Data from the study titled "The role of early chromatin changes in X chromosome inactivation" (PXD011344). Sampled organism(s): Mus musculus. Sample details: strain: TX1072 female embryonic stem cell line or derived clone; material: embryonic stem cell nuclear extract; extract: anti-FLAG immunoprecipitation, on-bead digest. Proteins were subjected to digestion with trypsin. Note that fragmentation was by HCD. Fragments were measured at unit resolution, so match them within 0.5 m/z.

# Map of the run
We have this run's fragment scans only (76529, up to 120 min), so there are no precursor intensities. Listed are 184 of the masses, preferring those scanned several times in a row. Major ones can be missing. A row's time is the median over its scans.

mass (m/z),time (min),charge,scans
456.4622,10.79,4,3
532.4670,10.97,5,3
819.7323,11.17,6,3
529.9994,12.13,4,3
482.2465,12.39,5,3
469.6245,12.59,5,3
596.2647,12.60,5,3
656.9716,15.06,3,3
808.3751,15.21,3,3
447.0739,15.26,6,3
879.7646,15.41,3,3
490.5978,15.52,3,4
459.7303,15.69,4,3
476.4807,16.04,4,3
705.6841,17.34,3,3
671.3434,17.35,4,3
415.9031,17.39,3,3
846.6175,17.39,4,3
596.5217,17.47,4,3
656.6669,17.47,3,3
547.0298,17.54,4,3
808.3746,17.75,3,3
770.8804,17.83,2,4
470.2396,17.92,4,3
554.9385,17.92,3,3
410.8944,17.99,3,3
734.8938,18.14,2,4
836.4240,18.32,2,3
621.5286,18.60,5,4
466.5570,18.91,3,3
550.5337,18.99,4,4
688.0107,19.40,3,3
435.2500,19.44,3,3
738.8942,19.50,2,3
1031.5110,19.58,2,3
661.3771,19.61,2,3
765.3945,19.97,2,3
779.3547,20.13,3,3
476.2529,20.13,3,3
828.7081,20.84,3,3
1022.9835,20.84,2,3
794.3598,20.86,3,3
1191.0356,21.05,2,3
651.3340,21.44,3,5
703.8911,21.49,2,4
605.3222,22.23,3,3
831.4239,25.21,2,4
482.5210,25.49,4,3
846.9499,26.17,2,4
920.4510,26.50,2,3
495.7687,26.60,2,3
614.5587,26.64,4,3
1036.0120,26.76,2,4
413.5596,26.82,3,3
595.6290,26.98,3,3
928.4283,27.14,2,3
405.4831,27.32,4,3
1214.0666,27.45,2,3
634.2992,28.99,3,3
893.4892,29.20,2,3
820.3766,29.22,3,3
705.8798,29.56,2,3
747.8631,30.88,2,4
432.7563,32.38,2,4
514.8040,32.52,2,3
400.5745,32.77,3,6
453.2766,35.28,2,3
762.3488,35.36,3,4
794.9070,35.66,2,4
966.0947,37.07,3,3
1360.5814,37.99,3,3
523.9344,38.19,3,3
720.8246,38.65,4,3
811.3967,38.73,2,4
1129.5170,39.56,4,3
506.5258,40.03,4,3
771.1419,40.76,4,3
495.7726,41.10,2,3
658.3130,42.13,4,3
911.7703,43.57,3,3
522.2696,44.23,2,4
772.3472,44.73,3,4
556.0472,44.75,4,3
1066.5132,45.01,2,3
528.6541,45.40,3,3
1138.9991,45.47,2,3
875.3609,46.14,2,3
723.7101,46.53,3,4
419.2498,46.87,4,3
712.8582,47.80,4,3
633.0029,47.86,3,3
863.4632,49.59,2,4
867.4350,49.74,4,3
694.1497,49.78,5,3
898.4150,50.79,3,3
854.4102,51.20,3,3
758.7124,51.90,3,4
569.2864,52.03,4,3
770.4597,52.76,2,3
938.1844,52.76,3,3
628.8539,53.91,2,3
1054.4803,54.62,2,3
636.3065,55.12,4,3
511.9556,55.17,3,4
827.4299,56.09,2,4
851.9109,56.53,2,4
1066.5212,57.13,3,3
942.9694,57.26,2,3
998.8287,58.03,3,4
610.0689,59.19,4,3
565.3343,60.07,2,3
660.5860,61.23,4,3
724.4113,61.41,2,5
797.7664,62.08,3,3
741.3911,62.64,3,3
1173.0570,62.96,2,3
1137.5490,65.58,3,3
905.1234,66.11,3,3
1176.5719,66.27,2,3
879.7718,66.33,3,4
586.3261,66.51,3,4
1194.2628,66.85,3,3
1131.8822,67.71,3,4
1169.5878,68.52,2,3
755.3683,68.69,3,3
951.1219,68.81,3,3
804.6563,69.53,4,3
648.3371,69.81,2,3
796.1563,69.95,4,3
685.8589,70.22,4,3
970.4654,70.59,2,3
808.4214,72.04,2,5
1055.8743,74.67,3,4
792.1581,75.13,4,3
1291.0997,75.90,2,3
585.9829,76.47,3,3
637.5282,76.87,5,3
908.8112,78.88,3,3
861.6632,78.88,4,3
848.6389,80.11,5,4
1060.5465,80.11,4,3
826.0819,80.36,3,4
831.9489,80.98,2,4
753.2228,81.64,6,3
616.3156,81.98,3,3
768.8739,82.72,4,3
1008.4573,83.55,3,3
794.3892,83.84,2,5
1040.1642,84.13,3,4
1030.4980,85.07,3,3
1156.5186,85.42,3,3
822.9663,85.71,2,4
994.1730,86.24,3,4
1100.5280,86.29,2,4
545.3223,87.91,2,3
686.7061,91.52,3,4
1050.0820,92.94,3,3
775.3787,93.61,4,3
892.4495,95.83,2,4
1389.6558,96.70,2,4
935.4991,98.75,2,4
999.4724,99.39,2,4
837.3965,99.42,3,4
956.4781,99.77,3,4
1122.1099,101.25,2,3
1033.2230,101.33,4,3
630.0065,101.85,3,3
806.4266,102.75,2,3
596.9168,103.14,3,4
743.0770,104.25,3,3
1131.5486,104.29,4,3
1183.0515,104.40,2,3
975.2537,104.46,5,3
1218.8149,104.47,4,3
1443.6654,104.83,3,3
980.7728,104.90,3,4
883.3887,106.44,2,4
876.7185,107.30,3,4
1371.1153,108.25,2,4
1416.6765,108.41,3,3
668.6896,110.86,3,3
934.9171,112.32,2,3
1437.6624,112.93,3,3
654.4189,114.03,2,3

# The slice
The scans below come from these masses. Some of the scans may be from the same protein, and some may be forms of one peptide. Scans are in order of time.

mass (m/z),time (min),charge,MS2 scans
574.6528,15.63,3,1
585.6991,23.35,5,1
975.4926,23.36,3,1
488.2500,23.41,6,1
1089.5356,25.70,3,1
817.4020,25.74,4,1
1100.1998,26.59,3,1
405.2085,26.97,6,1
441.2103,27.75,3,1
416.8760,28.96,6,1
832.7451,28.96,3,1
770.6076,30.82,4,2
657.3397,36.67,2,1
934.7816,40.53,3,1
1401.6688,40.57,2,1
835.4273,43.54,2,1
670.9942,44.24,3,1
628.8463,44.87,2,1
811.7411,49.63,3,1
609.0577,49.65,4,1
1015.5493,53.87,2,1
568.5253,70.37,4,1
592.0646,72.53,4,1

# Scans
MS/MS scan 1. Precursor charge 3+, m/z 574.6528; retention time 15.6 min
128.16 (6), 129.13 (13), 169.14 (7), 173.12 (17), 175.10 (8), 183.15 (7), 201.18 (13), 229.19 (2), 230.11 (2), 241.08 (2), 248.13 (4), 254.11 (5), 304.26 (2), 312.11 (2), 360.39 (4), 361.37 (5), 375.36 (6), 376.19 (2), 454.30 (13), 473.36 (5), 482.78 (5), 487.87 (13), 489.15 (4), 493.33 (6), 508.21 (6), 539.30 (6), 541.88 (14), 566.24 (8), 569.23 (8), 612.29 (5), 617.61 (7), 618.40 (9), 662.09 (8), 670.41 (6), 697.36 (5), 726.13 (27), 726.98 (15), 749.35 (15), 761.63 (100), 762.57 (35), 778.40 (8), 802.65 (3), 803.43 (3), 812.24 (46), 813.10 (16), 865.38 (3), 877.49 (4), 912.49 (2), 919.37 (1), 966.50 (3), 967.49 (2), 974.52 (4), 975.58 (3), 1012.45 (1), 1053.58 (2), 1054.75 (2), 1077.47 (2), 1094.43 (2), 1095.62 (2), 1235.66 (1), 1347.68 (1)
Best match: VTAGALRPSGPPKWER (99%)
Source protein: Sickle tail protein (Skt, A2AQ25)
Interpreted peaks:
mz,ion
175.10,y1
304.26,y2
618.40,y4
1053.58,y9
662.09,y11^2+
726.13,y13^2+
761.63,y14^2+
508.21,y14^3+
541.88,y15^3+
201.18,b2
183.15,b2-18
254.11,b3-18
749.35,b8-17
173.12,a2
812.24,y15^2+ or y6

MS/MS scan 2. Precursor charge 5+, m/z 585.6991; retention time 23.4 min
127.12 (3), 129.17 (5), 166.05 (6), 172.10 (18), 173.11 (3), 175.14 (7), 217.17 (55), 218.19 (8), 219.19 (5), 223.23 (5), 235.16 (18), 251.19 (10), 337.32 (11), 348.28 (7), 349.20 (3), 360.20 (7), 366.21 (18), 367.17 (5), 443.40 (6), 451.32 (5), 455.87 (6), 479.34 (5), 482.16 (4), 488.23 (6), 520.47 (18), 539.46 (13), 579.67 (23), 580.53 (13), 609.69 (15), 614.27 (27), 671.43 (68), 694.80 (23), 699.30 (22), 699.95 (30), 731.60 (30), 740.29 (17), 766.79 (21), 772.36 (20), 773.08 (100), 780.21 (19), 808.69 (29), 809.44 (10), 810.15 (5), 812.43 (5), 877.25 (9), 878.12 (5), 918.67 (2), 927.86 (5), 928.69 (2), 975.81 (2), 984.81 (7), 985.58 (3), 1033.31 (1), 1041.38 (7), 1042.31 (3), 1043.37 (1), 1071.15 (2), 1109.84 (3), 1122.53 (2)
Best match: MIDLHPHLNTHGPPHTLQPDRASPSR (99%)
Source protein: Sickle tail protein (Skt, A2AQ25)
Interpreted peaks:
mz,ion
175.14,y1
337.32,y6^2+
443.40,y8^2+
614.27,y11^2+
731.60,y13^2+
780.21,y14^2+
520.47,y14^3+
808.69,y15^2+
539.46,y15^3+
877.25,y16^2+
984.81,y18^2+
1041.38,y19^2+
694.80,y19^3+
1109.84,y20^2+
740.29,y20^3+
360.20,b3
479.34,b8^2+
217.17,a2

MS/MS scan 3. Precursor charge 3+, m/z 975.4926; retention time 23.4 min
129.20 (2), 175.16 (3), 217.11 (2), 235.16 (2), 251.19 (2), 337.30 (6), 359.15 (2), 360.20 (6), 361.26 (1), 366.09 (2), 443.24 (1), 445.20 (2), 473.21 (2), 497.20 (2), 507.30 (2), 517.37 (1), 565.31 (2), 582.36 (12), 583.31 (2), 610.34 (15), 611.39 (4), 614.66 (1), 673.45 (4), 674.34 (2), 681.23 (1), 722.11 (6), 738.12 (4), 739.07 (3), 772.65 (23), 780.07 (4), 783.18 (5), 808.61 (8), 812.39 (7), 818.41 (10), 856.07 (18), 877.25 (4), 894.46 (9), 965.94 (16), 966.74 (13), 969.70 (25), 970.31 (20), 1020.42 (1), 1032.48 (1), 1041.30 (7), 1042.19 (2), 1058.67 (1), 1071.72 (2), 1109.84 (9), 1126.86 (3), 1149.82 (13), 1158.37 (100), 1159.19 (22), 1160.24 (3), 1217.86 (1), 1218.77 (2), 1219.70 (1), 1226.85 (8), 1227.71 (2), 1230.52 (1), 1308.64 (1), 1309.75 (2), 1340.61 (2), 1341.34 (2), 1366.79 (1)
Same neutral mass as scan 2, at another charge and at about the same time. The peaks in common include that scan's b3, y1, y6^2+, y14^2+, y15^2+, y16^2+, y19^2+ and y20^2+.
Best match: MIDLHPHLNTHGPPHTLQPDRASPSR (99%)
Source protein: Sickle tail protein (Skt, A2AQ25)
Interpreted peaks:
mz,ion
175.16,y1
673.45,y6
337.30,y6^2+
507.30,y9^2+
780.07,y14^2+
808.61,y15^2+
877.25,y16^2+
1041.30,y19^2+
1109.84,y20^2+
1158.37,y21^2+
1226.85,y22^2+
818.41,y22^3+
1340.61,y24^2+
894.46,y24^3+
360.20,b3
610.34,b5
1071.72,b9
1309.75,b11
217.11,a2
582.36,a5
772.65,y21^3+ or b14-17^2+
856.07,y23^3+ or b23^3+
969.70,parent-18^3+
361.26,b3 iso1
611.39,b5 iso1
674.34,y6 iso1

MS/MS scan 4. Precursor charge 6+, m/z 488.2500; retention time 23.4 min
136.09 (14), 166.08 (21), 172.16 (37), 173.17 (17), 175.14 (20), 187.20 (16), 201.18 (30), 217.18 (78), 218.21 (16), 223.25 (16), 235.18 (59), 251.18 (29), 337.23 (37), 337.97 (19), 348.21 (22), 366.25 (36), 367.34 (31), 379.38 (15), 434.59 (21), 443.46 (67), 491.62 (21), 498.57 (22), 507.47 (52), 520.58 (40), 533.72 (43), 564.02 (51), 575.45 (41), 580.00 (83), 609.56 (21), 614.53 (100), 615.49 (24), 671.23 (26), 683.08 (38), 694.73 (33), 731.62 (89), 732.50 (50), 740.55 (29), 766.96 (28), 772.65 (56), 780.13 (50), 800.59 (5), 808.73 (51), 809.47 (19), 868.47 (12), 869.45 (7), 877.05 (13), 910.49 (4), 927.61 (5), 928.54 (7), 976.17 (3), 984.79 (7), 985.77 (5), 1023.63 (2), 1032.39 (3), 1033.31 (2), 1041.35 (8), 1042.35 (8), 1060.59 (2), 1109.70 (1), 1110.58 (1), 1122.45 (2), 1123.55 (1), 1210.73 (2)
The same neutral mass as scan 3, at another charge and at about the same time. Shared peaks include scan 3's y1, y6^2+, y9^2+, y14^2+, y15^2+, y16^2+ and y19^2+.
Best match: MIDLHPHLNTHGPPHTLQPDRASPSR (99%)
Source protein: Sickle tail protein (Skt, A2AQ25)
Interpreted peaks:
mz,ion
175.14,y1
337.23,y6^2+
443.46,y8^2+
507.47,y9^2+
564.02,y10^2+
614.53,y11^2+
683.08,y12^2+
731.62,y13^2+
780.13,y14^2+
520.58,y14^3+
808.73,y15^2+
877.05,y16^2+
927.61,y17^2+
984.79,y18^2+
1041.35,y19^2+
694.73,y19^3+
772.65,y21^3+
217.18,a2

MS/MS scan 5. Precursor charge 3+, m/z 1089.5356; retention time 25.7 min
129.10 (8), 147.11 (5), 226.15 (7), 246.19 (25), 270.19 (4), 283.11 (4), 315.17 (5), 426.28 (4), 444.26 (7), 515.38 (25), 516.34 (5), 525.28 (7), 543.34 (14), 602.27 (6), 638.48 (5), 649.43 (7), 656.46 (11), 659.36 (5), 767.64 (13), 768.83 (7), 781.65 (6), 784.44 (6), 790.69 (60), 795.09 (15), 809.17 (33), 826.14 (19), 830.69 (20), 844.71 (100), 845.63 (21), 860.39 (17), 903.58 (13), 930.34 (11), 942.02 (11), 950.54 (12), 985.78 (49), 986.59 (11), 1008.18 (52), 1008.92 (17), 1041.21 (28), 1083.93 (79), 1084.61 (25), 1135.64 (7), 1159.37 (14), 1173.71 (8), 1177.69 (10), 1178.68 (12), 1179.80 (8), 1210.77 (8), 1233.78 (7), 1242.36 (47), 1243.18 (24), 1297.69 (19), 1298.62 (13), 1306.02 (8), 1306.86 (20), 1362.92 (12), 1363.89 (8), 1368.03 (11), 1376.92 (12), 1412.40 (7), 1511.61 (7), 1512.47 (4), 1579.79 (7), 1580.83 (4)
Best match: ATAAEVLKHQEETAHAPGQPLHCSTGSPGDVK (99%)
Source protein: Sickle tail protein (Skt, A2AQ25)
Interpreted peaks:
mz,ion
147.11,y1
246.19,y2
515.38,y5
602.27,y6
659.36,y7
950.54,y10
1297.69,y13
649.43,y13^2+
1579.79,y16
790.69,y16^2+
826.14,y17^2+
930.34,y19^2+
1173.71,y23^2+
1242.36,y24^2+
1306.02,y25^2+
1362.92,y26^2+
1412.40,y27^2+
942.02,y27^3+
1008.92,y29^3+
315.17,b4
444.26,b5
543.34,b6
656.46,b7
784.44,b8
1178.68,b11
809.17,b15^2+
844.71,b16^2+
985.78,b19^2+
1159.37,b22^2+
1210.77,b23^2+
1376.92,b27^2+
1511.61,b30^2+
1008.18,b30^3+
1041.21,b31^3+
129.10,y1-18
781.65,y16-18^2+
226.15,b3-18
426.28,b5-18
638.48,b7-18
903.58,b9-18
1083.93,parent-18^3+
516.34,y5 iso1
1179.80,b11 iso1
1298.62,y13 iso1
1580.83,y16 iso1

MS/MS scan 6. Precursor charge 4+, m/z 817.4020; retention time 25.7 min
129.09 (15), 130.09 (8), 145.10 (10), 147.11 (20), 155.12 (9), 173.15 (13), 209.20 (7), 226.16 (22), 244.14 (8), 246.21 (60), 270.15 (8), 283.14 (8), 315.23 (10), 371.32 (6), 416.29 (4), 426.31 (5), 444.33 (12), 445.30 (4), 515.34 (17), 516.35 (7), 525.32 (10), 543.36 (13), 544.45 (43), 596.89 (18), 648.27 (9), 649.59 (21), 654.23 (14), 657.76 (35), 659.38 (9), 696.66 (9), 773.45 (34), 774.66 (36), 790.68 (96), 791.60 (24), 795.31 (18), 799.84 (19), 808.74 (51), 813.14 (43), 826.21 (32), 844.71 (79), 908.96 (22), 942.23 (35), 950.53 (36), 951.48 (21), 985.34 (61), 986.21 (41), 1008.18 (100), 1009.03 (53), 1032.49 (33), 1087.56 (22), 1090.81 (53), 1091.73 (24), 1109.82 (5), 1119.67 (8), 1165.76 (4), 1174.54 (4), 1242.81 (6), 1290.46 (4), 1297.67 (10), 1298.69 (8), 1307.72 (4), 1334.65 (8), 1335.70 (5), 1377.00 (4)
The same neutral mass as scan 5, at another charge and at about the same time. Recurring here: that scan's y5, y7, y10, y13, y13^2+, y16^2+, y17^2+ and y27^3+.
Best match: ATAAEVLKHQEETAHAPGQPLHCSTGSPGDVK (99%)
Source protein: Sickle tail protein (Skt, A2AQ25)
Interpreted peaks:
mz,ion
147.11,y1
246.21,y2
515.34,y5
659.38,y7
950.53,y10
1087.56,y11
544.45,y11^2+
1297.67,y13
649.59,y13^2+
790.68,y16^2+
826.21,y17^2+
596.89,y18^3+
1109.82,y22^2+
908.96,y26^3+
942.23,y27^3+
1032.49,y30^3+
173.15,b2
244.14,b3
315.23,b4
444.33,b5
543.36,b6
1307.72,b12
844.71,b16^2+
657.76,b19^3+
1090.81,b21^2+
773.45,b22^3+
1377.00,b27^2+
1008.18,b30^3+
129.09,y1-18
155.12,b2-18
226.16,b3-18
426.31,b5-18
145.10,a2
416.29,a5
525.32,b6-18 or b10^2+
654.23,y20^3+ or b12^2+
813.14,parent-18^4+
445.30,b5 iso1
516.35,y5 iso1
951.48,y10 iso1
1298.69,y13 iso1

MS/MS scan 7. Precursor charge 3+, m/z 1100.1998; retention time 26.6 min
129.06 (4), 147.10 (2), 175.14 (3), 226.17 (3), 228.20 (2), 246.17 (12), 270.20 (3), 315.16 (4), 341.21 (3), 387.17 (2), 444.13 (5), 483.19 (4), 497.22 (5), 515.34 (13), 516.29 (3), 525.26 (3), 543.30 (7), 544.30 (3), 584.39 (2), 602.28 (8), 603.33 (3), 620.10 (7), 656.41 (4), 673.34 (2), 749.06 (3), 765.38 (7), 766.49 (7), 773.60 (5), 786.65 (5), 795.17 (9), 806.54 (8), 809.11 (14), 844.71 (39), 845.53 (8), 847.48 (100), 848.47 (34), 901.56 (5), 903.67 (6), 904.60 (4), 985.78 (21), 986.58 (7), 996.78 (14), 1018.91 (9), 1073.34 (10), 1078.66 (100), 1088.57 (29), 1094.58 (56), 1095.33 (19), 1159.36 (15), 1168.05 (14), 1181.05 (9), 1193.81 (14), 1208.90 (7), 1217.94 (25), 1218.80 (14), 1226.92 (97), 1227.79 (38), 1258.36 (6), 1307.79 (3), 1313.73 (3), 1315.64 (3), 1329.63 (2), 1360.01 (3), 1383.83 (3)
Against scan 5, the neutral mass is about 31.99 Da heavier. Recurring here: scan 5's b15^2+, b16^2+, b19^2+, b22^2+, y1, y2, y5 and y6. Shifted by that mass, divided by the ion's charge: that scan's b23^2+ to 1226.92, b30^3+ to 1018.91, y13 to 1329.63, y16^2+ to 806.54, y24^2+ to 1258.36.
Best match: ATAAEVLKHQEETAHAPGQPLHC(+31.99)STGSPGDVK (80%)
Source protein: Sickle tail protein (Skt, A2AQ25), if the peptide is right
Interpreted peaks:
mz,ion
147.10,y1
246.17,y2
515.34,y5
602.28,y6
847.48,y9
1329.63,y13
806.54,y16^2+
996.78,y20^2+
1258.36,y24^2+
315.16,b4
444.13,b5
543.30,b6
656.41,b7
1307.79,b12
809.11,b15^2+
844.71,b16^2+
985.78,b19^2+
1159.36,b22^2+
1226.92,b23^2+
1018.91,b30^3+
129.06,y1-18
228.20,y2-18
497.22,y5-18
584.39,y6-18
901.56,y18-18^2+
226.17,b3-18
903.67,b9-18
1383.83,b27-18^2+
1094.58,parent-18^3+
516.29,y5 iso1
544.30,b6 iso1
603.33,y6 iso1
848.47,y9 iso1

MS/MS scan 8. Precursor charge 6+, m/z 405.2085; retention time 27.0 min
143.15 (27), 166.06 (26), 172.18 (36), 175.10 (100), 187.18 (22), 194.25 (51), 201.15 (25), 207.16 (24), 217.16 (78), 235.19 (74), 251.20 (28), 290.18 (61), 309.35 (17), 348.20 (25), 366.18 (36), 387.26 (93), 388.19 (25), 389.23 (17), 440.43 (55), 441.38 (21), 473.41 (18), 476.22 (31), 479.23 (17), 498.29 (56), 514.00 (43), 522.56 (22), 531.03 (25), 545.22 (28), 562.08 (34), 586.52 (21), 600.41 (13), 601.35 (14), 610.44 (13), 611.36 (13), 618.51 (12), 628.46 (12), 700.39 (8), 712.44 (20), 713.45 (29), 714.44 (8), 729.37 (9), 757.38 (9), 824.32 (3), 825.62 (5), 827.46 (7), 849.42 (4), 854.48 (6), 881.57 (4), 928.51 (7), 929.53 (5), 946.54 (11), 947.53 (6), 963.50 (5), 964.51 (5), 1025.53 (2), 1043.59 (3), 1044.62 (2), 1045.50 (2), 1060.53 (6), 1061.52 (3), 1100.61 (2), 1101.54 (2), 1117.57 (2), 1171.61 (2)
Relative to scan 4, the neutral mass is about 498.25 Da lighter. Recurring here: scan 4's y1. Shifted by that mass, divided by the ion's charge: scan 4's y8^2+ to 194.25 (y3^2+ here), y14^2+ to 531.03 (y9^2+ here).
Best match: MIDLHPHLNTHGPPHTLQPDR (99%)
Source protein: Sickle tail protein (Skt, A2AQ25)
Interpreted peaks:
mz,ion
175.10,y1
290.18,y2
387.26,y3
194.25,y3^2+
628.46,y5
729.37,y6
963.50,y8
1060.53,y9
531.03,y9^2+
1117.57,y10
473.41,b4
479.23,b8^2+
713.45,b19^3+
498.29,y4-17
611.36,y5-17
712.44,y6-17
946.54,y8-17
1100.61,y10-17
217.16,a2
600.41,b16^3+ or y16-18^3+
610.44,b5 or y5-18
388.19,y3 iso1
1061.52,y9 iso1
1101.54,y10-17 iso1

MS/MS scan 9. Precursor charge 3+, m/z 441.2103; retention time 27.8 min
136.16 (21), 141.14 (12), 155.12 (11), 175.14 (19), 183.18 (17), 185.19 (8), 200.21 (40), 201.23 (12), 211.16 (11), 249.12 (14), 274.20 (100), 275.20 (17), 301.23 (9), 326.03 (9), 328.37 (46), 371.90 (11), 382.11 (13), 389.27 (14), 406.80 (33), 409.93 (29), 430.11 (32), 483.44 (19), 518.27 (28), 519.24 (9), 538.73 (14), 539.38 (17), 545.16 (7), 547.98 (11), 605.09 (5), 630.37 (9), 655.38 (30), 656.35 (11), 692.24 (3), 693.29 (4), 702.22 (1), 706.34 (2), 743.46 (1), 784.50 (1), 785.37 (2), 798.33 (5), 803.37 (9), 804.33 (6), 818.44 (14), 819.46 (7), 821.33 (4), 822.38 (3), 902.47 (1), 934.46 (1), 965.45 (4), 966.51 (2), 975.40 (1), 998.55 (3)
Best match: NLEFYHEDVR (99%)
Source protein: Sickle tail protein (Skt, A2AQ25)
Interpreted peaks:
mz,ion
175.14,y1
274.20,y2
389.27,y3
518.27,y4
655.38,y5
328.37,y5^2+
818.44,y6
409.93,y6^2+
965.45,y7
483.44,y7^2+
547.98,y8^2+
538.73,y8-18^2+
211.16,b2-17
200.21,a2
136.16,immonium Y
519.24,y4 iso1
656.35,y5 iso1
819.46,y6 iso1
966.51,y7 iso1

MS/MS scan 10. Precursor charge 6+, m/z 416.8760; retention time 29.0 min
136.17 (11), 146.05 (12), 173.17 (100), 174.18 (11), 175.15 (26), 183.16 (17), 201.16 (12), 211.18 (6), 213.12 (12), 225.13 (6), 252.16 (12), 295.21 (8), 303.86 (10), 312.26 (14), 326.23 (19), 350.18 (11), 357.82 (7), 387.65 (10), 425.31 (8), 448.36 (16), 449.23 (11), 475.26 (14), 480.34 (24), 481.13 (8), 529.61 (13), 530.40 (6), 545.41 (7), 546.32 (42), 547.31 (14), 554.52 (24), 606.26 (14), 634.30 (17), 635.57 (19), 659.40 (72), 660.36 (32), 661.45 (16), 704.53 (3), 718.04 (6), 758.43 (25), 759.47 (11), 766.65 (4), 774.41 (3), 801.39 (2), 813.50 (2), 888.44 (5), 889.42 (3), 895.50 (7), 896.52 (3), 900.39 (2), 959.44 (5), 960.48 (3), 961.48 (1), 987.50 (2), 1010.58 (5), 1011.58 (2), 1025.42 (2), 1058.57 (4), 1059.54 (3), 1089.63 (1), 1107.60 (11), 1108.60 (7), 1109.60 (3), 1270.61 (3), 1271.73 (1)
Best match: MSIASSHGGHPLDVPDHVIAYHR (99%)
Source protein: Sickle tail protein (Skt, A2AQ25)
Interpreted peaks:
mz,ion
175.15,y1
312.26,y2
475.26,y3
546.32,y4
659.40,y5
758.43,y6
895.50,y7
448.36,y7^2+
1010.58,y8
1107.60,y9
554.52,y9^2+
718.04,y12^2+
766.65,y13^2+
357.82,b7^2+
801.39,b16^2+
295.21,y2-17
201.16,b2-18
136.17,immonium Y
547.31,y4 iso1
660.36,y5 iso1
759.47,y6 iso1
896.52,y7 iso1
1011.58,y8 iso1
1108.60,y9 iso1

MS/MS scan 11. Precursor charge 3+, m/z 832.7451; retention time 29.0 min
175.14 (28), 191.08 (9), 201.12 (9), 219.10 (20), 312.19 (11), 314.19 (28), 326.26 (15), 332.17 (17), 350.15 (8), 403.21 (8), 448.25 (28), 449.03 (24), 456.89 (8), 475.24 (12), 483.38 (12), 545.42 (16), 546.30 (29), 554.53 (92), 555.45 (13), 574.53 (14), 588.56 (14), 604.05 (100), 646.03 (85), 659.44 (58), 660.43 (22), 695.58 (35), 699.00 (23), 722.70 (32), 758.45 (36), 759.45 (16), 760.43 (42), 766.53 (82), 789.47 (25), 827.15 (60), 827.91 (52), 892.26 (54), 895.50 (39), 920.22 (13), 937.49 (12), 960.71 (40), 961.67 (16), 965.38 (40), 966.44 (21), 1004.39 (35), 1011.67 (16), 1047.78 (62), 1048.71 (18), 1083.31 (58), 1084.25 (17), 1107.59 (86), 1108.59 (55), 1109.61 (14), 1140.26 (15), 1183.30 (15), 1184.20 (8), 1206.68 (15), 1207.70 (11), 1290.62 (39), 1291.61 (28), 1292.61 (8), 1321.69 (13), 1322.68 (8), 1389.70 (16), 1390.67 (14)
Same neutral mass as scan 10, in a different charge state and at about the same time. Shared peaks include that scan's y4, y5, y6, y7, y7^2+, y9, y9^2+ and y13^2+.
Best match: MSIASSHGGHPLDVPDHVIAYHR (99%)
Source protein: Sickle tail protein (Skt, A2AQ25)
Interpreted peaks:
mz,ion
175.14,y1
312.19,y2
475.24,y3
546.30,y4
659.44,y5
758.45,y6
895.50,y7
448.25,y7^2+
1107.59,y9
554.53,y9^2+
1206.68,y10
604.05,y10^2+
1321.69,y11
766.53,y13^2+
892.26,y16^2+
960.71,y17^2+
1004.39,y18^2+
1047.78,y19^2+
699.00,y19^3+
1083.31,y20^2+
722.70,y20^3+
760.43,y21^3+
1183.30,y22^2+
789.47,y22^3+
219.10,b2
332.17,b3
403.21,b4
965.38,b10
483.38,b10^2+
588.56,b12^2+
1290.62,b13
646.03,b13^2+
1389.70,b14
695.58,b14^2+
1011.67,b20^2+
201.12,b2-18
314.19,b3-18
191.08,a2
937.49,a10
827.15,parent-18^3+
660.43,y5 iso1
759.45,y6 iso1
966.44,b10 iso1
1108.59,y9 iso1
1207.70,y10 iso1
1291.61,b13 iso1
1322.68,y11 iso1
1390.67,b14 iso1

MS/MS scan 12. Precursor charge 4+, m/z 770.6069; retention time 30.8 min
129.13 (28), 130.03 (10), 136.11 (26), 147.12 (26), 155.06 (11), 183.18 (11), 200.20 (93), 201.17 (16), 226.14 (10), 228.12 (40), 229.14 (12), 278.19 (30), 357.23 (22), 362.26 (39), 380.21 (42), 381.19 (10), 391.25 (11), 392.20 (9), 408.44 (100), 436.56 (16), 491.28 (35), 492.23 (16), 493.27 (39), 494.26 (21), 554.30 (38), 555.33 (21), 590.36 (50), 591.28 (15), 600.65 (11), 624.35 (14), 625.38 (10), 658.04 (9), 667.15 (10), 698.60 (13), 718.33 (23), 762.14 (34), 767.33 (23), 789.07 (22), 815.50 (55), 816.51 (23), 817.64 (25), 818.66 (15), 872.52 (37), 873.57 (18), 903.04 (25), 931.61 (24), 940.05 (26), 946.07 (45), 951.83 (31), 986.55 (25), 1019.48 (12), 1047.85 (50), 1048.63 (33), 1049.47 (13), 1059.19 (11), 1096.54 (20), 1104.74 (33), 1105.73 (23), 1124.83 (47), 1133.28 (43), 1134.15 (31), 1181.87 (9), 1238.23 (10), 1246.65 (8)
Best match: NLEFYHEDVRKSDVECENGPQVESQK (99%)
Source protein: Sickle tail protein (Skt, A2AQ25)
Interpreted peaks:
mz,ion
147.12,y1
362.26,y3
491.28,y4
590.36,y5
718.33,y6
815.50,y7
408.44,y7^2+
872.52,y8
986.55,y9
951.83,y24^3+
228.12,b2
357.23,b3
817.64,b13^2+
931.61,b15^2+
1047.85,b17^2+
1104.74,b18^2+
1133.28,b19^2+
1181.87,b20^2+
129.13,y1-18
200.20,a2
136.11,immonium Y
591.28,y5 iso1
816.51,y7 iso1
873.57,y8 iso1

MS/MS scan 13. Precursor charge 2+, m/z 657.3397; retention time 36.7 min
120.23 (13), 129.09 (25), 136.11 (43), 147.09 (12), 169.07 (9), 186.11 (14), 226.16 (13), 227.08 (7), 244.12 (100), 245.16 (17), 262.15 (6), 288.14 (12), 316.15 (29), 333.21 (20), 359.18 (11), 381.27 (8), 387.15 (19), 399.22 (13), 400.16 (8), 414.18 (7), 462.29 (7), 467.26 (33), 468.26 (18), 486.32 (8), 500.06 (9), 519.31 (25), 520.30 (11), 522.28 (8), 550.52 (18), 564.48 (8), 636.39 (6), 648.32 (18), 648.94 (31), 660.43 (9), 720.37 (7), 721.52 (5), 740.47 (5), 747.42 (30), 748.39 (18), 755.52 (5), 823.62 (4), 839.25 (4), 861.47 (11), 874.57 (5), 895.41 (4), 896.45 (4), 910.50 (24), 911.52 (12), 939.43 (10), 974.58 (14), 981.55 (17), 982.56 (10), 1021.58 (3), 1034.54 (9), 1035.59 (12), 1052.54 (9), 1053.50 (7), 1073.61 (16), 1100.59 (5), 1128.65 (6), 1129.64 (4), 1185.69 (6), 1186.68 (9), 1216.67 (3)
Best match: QGFAYSTTTIPK (99%)
Source protein: Sickle tail protein (Skt, A2AQ25)
Interpreted peaks:
mz,ion
147.09,y1
244.12,y2
660.43,y6
747.42,y7
910.50,y8
981.55,y9
1128.65,y10
1185.69,y11
186.11,b2
333.21,b3
755.52,b7
129.09,y1-18
226.16,y2-18
169.07,b2-17
316.15,b3-17
387.15,b4-17
636.39,b6-18
839.25,b8-17
939.43,b9-18
1052.54,b10-18
648.32,parent-18^2+
120.23,immonium F
136.11,immonium Y
748.39,y7 iso1
911.52,y8 iso1
982.56,y9 iso1
1129.64,y10 iso1

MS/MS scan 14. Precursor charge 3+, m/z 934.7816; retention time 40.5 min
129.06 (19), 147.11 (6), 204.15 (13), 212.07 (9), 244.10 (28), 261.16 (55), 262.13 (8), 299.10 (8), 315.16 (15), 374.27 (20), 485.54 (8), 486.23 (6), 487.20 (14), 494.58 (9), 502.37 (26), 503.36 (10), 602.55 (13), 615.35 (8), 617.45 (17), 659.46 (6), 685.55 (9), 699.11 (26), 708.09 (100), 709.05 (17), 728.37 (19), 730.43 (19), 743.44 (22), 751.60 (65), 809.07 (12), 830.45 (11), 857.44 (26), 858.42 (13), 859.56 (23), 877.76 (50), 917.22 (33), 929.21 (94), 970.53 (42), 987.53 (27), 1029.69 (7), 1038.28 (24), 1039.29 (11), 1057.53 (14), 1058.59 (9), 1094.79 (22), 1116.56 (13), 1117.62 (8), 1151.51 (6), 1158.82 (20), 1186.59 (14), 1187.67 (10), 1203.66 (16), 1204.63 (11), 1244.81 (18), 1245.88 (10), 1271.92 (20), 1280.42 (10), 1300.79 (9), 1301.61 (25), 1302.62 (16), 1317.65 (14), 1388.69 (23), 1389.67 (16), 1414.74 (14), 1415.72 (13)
Best match: GDAAGDKLELSEDSPNSEQELDKIGGK (99%)
Source protein: Sickle tail protein (Skt, A2AQ25)
Interpreted peaks:
mz,ion
147.11,y1
204.15,y2
261.16,y3
374.27,y4
502.37,y5
617.45,y6
730.43,y7
859.56,y8
987.53,y9
1116.56,y10
1203.66,y11
602.55,y11^2+
1317.65,y12
659.46,y12^2+
1414.74,y13
708.09,y13^2+
751.60,y14^2+
809.07,y15^2+
917.22,y17^2+
1038.28,y19^2+
1094.79,y20^2+
1158.82,y21^2+
1244.81,y23^2+
1280.42,y24^2+
877.76,y25^3+
244.10,b3
315.16,b4
487.20,b6
615.35,b7
728.37,b8
857.44,b9
970.53,b10
486.23,b10^2+
1057.53,b11
1186.59,b12
1301.61,b13
1388.69,b14
743.44,b15^2+
129.06,y1-18
1271.92,b24^2+ or y24-17^2+
929.21,parent-18^3+
503.36,y5 iso1
858.42,b9 iso1
1058.59,b11 iso1
1117.62,y10 iso1
1187.67,b12 iso1
1204.63,y11 iso1
1302.62,b13 iso1
1389.67,b14 iso1
1415.72,y13 iso1

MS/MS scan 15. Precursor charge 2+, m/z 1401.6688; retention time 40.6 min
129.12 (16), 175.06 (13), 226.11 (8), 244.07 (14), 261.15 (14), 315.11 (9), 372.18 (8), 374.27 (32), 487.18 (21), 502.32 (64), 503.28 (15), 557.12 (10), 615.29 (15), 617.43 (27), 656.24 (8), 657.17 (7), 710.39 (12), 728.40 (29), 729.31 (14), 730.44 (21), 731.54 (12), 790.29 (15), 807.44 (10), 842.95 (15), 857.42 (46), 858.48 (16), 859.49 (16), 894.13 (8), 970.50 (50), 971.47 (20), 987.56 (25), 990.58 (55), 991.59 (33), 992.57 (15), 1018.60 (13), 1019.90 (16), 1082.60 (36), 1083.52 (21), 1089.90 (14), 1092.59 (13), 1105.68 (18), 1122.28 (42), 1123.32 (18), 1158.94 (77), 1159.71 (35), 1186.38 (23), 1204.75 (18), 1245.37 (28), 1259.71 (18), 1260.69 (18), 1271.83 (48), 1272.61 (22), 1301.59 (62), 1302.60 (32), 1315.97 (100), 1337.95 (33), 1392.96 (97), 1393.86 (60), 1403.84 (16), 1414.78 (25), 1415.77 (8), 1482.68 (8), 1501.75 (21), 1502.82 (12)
The same neutral mass as scan 14, at another charge and at about the same time. Recurring here: that scan's y4, y5, y6, y7, y8, y9, y13 and y21^2+.
Best match: GDAAGDKLELSEDSPNSEQELDKIGGK (99%)
Source protein: Sickle tail protein (Skt, A2AQ25)
Interpreted peaks:
mz,ion
261.15,y3
374.27,y4
502.32,y5
617.43,y6
730.44,y7
859.49,y8
987.56,y9
1414.78,y13
1501.75,y14
1158.94,y21^2+
1315.97,y25^2+
244.07,b3
315.11,b4
372.18,b5
487.18,b6
615.29,b7
728.40,b8
857.42,b9
970.50,b10
1301.59,b13
1271.83,b24^2+
129.12,y1-18
226.11,b3-18
710.39,b8-18
1392.96,parent-18^2+
503.28,y5 iso1
729.31,b8 iso1
731.54,y7 iso1
858.48,b9 iso1
971.47,b10 iso1
1302.60,b13 iso1
1415.77,y13 iso1
1502.82,y14 iso1

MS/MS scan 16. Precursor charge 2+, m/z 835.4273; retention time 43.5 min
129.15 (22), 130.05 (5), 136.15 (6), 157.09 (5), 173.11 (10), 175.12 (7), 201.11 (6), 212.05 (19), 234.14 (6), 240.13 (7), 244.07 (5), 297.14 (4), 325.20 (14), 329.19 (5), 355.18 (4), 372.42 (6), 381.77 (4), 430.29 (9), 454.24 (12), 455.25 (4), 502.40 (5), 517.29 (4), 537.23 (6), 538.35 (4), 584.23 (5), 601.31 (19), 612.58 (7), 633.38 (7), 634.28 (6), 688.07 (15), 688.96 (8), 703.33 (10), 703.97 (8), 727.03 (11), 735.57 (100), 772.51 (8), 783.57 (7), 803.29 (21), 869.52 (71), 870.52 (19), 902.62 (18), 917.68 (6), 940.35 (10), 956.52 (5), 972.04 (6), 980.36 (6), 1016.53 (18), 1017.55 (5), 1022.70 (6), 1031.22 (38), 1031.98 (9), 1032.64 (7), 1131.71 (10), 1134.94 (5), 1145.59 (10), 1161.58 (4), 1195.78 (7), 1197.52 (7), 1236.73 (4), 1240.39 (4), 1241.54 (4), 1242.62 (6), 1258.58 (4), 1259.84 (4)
Best match: SIPNLEM(+15.99)PPASSPVSK (99%)
Source protein: Sickle tail protein (Skt, A2AQ25)
Interpreted peaks:
mz,ion
234.14,y2
430.29,y4
517.29,y5
772.51,y8
869.52,y9
1016.53,y10
1145.59,y11
1258.58,y12
735.57,y14^2+
201.11,b2
129.15,y1-18
1241.54,y12-17
173.11,a2
870.52,y9 iso1
1017.55,y10 iso1

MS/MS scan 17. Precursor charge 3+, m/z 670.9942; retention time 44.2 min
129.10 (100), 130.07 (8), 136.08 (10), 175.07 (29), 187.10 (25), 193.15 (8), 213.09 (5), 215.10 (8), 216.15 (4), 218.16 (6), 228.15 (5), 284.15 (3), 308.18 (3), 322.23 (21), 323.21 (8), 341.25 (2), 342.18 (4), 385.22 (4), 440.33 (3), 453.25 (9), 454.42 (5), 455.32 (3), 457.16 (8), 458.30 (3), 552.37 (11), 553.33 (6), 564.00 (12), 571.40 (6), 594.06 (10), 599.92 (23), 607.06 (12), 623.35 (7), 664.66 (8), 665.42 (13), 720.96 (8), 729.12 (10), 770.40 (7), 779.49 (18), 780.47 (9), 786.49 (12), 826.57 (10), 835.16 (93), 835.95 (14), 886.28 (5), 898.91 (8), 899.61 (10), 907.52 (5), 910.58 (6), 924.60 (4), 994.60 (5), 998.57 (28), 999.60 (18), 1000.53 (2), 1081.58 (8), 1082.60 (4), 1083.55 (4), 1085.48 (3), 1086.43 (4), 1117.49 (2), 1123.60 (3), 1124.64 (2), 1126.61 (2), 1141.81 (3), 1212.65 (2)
Best match: DVKPDEDMSSKNLVMFR (99%)
Source protein: Sickle tail protein (Skt, A2AQ25)
Interpreted peaks:
mz,ion
175.07,y1
322.23,y2
453.25,y3
552.37,y4
665.42,y5
779.49,y6
907.52,y7
994.60,y8
1081.58,y9
1212.65,y10
607.06,y10^2+
729.12,y12^2+
786.49,y13^2+
835.16,y14^2+
898.91,y15^2+
599.92,y15^3+
215.10,b2
440.33,b4
564.00,b15^3+
1086.43,b10-18
187.10,a2
780.47,y6 iso1
1082.60,y9 iso1

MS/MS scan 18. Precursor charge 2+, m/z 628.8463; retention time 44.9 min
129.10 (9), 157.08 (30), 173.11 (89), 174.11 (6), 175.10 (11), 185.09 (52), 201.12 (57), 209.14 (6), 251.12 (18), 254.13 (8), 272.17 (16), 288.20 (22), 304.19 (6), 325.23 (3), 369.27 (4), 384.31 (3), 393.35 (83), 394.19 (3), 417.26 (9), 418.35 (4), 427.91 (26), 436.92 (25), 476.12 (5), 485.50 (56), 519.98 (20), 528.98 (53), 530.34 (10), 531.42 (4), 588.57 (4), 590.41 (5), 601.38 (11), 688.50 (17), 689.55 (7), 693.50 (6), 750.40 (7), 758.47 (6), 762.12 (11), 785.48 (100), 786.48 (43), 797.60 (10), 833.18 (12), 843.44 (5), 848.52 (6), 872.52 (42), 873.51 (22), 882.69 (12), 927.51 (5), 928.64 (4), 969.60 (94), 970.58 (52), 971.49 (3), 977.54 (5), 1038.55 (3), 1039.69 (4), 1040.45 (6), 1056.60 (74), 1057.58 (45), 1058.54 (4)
Best match: SISPSPSAILER (99%)
Source protein: Sickle tail protein (Skt, A2AQ25)
Interpreted peaks:
mz,ion
175.10,y1
304.19,y2
417.26,y3
530.34,y4
601.38,y5
688.50,y6
785.48,y7
393.35,y7^2+
872.52,y8
436.92,y8^2+
969.60,y9
485.50,y9^2+
1056.60,y10
528.98,y10^2+
201.12,b2
288.20,b3
157.08,y1-18
384.31,y7-18^2+
427.91,y8-18^2+
1038.55,y10-18
1039.69,y10-17
519.98,y10-18^2+
173.11,a2
531.42,y4 iso1
689.55,y6 iso1
786.48,y7 iso1
873.51,y8 iso1
970.58,y9 iso1
1057.58,y10 iso1

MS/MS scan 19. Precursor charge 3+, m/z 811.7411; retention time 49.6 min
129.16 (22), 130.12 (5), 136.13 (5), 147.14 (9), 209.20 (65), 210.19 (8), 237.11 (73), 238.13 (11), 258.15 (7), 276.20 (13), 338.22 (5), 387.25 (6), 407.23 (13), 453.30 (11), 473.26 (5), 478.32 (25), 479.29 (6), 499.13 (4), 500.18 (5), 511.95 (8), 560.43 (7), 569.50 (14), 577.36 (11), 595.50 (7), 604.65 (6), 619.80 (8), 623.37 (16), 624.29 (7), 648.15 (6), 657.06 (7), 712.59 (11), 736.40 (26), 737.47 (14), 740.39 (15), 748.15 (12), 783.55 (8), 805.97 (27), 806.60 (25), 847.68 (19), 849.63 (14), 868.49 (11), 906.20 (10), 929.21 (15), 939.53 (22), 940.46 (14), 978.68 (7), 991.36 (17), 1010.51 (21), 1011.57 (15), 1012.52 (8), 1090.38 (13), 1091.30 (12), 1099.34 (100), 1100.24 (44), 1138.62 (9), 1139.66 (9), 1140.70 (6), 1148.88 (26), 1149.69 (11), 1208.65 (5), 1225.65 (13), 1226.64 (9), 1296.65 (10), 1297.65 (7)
Best match: HVTDGLLKGTDASQAAQYVAMEK (99%)
Source protein: Sickle tail protein (Skt, A2AQ25)
Interpreted peaks:
mz,ion
147.14,y1
276.20,y2
407.23,y3
478.32,y4
577.36,y5
740.39,y6
868.49,y7
939.53,y8
1010.51,y9
1138.62,y10
1225.65,y11
1296.65,y12
849.63,y16^2+
906.20,y17^2+
991.36,y19^2+
1099.34,y21^2+
1148.88,y22^2+
237.11,b2
338.22,b3
453.30,b4
623.37,b6
736.40,b7
511.95,b10^2+
569.50,b11^2+
1208.65,b12
712.59,b14^2+
748.15,b15^2+
783.55,b16^2+
847.68,b17^2+
929.21,b18^2+
978.68,b19^2+
129.16,y1-18
258.15,y2-18
1139.66,y22-18^2+
209.20,a2
805.97,parent-18^3+
136.13,immonium Y
479.29,y4 iso1
624.29,b6 iso1
737.47,b7 iso1
940.46,y8 iso1
1011.57,y9 iso1
1226.64,y11 iso1
1297.65,y12 iso1

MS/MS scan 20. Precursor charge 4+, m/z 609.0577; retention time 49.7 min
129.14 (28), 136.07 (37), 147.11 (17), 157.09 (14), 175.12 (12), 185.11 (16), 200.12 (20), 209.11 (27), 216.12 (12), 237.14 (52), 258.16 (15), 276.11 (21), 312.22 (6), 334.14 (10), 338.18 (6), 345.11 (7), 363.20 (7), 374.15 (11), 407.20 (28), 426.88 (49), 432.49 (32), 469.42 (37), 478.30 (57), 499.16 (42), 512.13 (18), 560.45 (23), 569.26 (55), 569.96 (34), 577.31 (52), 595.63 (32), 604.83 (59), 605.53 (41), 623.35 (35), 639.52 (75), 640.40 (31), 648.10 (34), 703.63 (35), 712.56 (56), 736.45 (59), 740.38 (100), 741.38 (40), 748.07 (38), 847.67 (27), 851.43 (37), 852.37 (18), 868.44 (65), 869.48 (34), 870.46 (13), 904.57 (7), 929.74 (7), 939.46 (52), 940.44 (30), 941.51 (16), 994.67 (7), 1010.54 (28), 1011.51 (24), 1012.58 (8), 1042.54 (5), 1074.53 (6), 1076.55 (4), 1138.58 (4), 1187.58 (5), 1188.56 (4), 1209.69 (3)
Same neutral mass as scan 19, in a different charge state and at about the same time. Shared peaks include that scan's y3, y4, y5, y6, y7, y8, y9 and y10.
Best match: HVTDGLLKGTDASQAAQYVAMEK (99%)
Source protein: Sickle tail protein (Skt, A2AQ25)
Interpreted peaks:
mz,ion
147.11,y1
276.11,y2
407.20,y3
478.30,y4
577.31,y5
740.38,y6
868.44,y7
939.46,y8
1010.54,y9
1138.58,y10
237.14,b2
338.18,b3
623.35,b6
312.22,b6^2+
736.45,b7
512.13,b10^2+
569.26,b11^2+
712.56,b14^2+
748.07,b15^2+
499.16,b15^3+
847.67,b17^2+
129.14,y1-18
258.16,y2-18
904.57,b9-17
560.45,b11-18^2+
639.52,b13-18^2+
209.11,a2
994.67,a10
136.07,immonium Y
741.38,y6 iso1
869.48,y7 iso1
940.44,y8 iso1

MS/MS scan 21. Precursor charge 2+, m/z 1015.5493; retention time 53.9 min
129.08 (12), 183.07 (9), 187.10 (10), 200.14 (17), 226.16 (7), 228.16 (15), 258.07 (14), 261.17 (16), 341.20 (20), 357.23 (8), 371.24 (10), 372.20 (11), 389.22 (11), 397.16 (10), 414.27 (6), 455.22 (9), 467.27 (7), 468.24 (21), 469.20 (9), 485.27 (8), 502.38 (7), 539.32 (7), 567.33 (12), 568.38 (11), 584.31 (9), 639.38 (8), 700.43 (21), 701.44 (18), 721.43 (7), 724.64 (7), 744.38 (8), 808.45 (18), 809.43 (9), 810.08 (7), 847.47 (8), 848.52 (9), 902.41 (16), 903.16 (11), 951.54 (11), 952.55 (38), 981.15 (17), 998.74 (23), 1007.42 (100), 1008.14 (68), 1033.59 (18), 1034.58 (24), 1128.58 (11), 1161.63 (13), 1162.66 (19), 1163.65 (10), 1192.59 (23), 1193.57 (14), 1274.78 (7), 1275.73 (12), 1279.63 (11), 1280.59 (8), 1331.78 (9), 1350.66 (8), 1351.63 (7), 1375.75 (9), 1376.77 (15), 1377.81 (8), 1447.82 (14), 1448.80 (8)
Best match: QVGEAVATLKGEFPTLQNK (99%)
Source protein: Sickle tail protein (Skt, A2AQ25)
Interpreted peaks:
mz,ion
261.17,y2
389.22,y3
502.38,y4
700.43,y6
847.47,y7
1033.59,y9
1161.63,y10
1274.78,y11
1375.75,y12
951.54,y18^2+
228.16,b2
414.27,b4
584.31,b6
129.08,y1-18
371.24,y3-18
372.20,y3-17
397.16,b4-17
467.27,b5-18
468.24,b5-17
567.33,b6-17
200.14,a2
1007.42,parent-17^2+

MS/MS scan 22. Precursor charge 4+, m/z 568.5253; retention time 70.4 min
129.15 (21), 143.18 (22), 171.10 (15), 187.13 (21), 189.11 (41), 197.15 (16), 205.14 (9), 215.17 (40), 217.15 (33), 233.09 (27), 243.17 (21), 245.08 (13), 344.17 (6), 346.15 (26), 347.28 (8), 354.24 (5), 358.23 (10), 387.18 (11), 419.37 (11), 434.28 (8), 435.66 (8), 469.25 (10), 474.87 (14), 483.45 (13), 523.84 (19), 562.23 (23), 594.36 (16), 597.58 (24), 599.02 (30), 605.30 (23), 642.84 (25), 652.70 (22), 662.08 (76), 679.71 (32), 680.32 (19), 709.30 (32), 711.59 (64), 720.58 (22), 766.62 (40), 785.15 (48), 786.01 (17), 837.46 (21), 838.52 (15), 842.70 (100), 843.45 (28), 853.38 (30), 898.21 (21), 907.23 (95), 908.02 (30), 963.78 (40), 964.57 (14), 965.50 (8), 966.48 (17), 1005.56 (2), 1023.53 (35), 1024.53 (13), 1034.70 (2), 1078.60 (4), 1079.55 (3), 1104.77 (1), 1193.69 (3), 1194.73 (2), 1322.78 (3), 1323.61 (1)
Best match: LCELEDFVEDLKKDSSSTGR (99%)
Source protein: Sickle tail protein (Skt, A2AQ25)
Interpreted peaks:
mz,ion
594.36,y6
709.30,y7
837.46,y8
419.37,y8^2+
483.45,y9^2+
1322.78,y12
662.08,y12^2+
711.59,y13^2+
474.87,y13^3+
785.15,y14^2+
523.84,y14^3+
842.70,y15^2+
562.23,y15^3+
907.23,y16^2+
605.30,y16^3+
963.78,y17^2+
642.84,y17^3+
217.15,b2
346.15,b3
354.24,y10-18^3+
435.66,y12-18^3+
189.11,a2
597.58,y11^2+ or b10^2+
1323.61,y12 iso1

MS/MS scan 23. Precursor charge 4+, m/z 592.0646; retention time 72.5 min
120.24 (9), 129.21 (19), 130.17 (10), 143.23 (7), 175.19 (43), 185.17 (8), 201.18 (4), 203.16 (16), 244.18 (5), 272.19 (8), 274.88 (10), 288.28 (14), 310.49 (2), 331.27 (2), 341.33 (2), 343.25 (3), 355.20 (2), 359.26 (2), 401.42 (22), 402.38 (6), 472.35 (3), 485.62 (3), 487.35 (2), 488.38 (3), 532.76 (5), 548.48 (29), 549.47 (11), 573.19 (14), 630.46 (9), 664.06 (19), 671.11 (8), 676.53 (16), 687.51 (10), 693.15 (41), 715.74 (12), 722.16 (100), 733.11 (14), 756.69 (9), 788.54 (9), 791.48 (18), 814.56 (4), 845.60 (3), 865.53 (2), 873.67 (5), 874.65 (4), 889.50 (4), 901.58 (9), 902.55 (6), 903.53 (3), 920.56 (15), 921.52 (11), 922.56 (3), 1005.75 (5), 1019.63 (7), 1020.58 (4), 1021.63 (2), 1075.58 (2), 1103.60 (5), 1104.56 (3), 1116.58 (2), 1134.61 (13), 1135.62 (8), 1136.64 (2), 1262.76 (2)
Best match: DSSSTGRVVTLKDVEDGAFLLR (99%)
Source protein: Sickle tail protein (Skt, A2AQ25)
Interpreted peaks:
mz,ion
175.19,y1
288.28,y2
401.42,y3
201.18,y3^2+
548.48,y4
274.88,y4^2+
676.53,y6
791.48,y7
920.56,y8
1019.63,y9
1134.61,y10
1262.76,y11
630.46,y17^3+
664.06,y18^3+
693.15,y19^3+
722.16,y20^3+
203.16,b2
889.50,b9
1103.60,b11
845.60,b16^2+
185.17,b2-18
272.19,b3-18
359.26,b4-18
120.24,immonium F
402.38,y3 iso1
549.47,y4 iso1
921.52,y8 iso1
1020.58,y9 iso1
1104.56,b11 iso1
1135.62,y10 iso1

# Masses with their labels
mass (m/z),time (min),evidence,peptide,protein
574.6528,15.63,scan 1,VTAGALRPSGPPKWER,Skt
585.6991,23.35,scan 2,MIDLHPHLNTHGPPHTLQPDRASPSR,Skt
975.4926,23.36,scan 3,MIDLHPHLNTHGPPHTLQPDRASPSR,Skt
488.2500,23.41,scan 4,MIDLHPHLNTHGPPHTLQPDRASPSR,Skt
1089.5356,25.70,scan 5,ATAAEVLKHQEETAHAPGQPLHCSTGSPGDVK,Skt
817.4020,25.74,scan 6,ATAAEVLKHQEETAHAPGQPLHCSTGSPGDVK,Skt
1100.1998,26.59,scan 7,ATAAEVLKHQEETAHAPGQPLHC(+31.99)STGSPGDVK (uncertain),"Skt, if the peptide is right"
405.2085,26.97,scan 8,MIDLHPHLNTHGPPHTLQPDR,Skt
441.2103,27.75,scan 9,NLEFYHEDVR,Skt
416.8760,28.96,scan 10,MSIASSHGGHPLDVPDHVIAYHR,Skt
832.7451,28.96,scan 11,MSIASSHGGHPLDVPDHVIAYHR,Skt
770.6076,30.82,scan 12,NLEFYHEDVRKSDVECENGPQVESQK,Skt
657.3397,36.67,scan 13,QGFAYSTTTIPK,Skt
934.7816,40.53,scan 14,GDAAGDKLELSEDSPNSEQELDKIGGK,Skt
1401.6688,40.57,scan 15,GDAAGDKLELSEDSPNSEQELDKIGGK,Skt
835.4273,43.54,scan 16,SIPNLEM(+15.99)PPASSPVSK,Skt
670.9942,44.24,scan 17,DVKPDEDMSSKNLVMFR,Skt
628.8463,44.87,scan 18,SISPSPSAILER,Skt
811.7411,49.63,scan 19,HVTDGLLKGTDASQAAQYVAMEK,Skt
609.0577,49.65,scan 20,HVTDGLLKGTDASQAAQYVAMEK,Skt
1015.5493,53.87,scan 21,QVGEAVATLKGEFPTLQNK,Skt
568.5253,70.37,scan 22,LCELEDFVEDLKKDSSSTGR,Skt
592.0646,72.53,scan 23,DSSSTGRVVTLKDVEDGAFLLR,Skt

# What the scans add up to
- Scans 1, 2, 3, 4, 5, 6, 8, 9, 10, 11, 12, 13, 14, 15, 16, 17, 18, 19, 20, 21, 22 and 23: 16 peptides of Sickle tail protein (Skt, A2AQ25). These scans cover residues 359-370, 372-388, 404-426, 483-508, 544-555, 725-778, 820-874, 1006-1048 and 1181-1222 of its 1946 residues. Scan 7 may belong here too.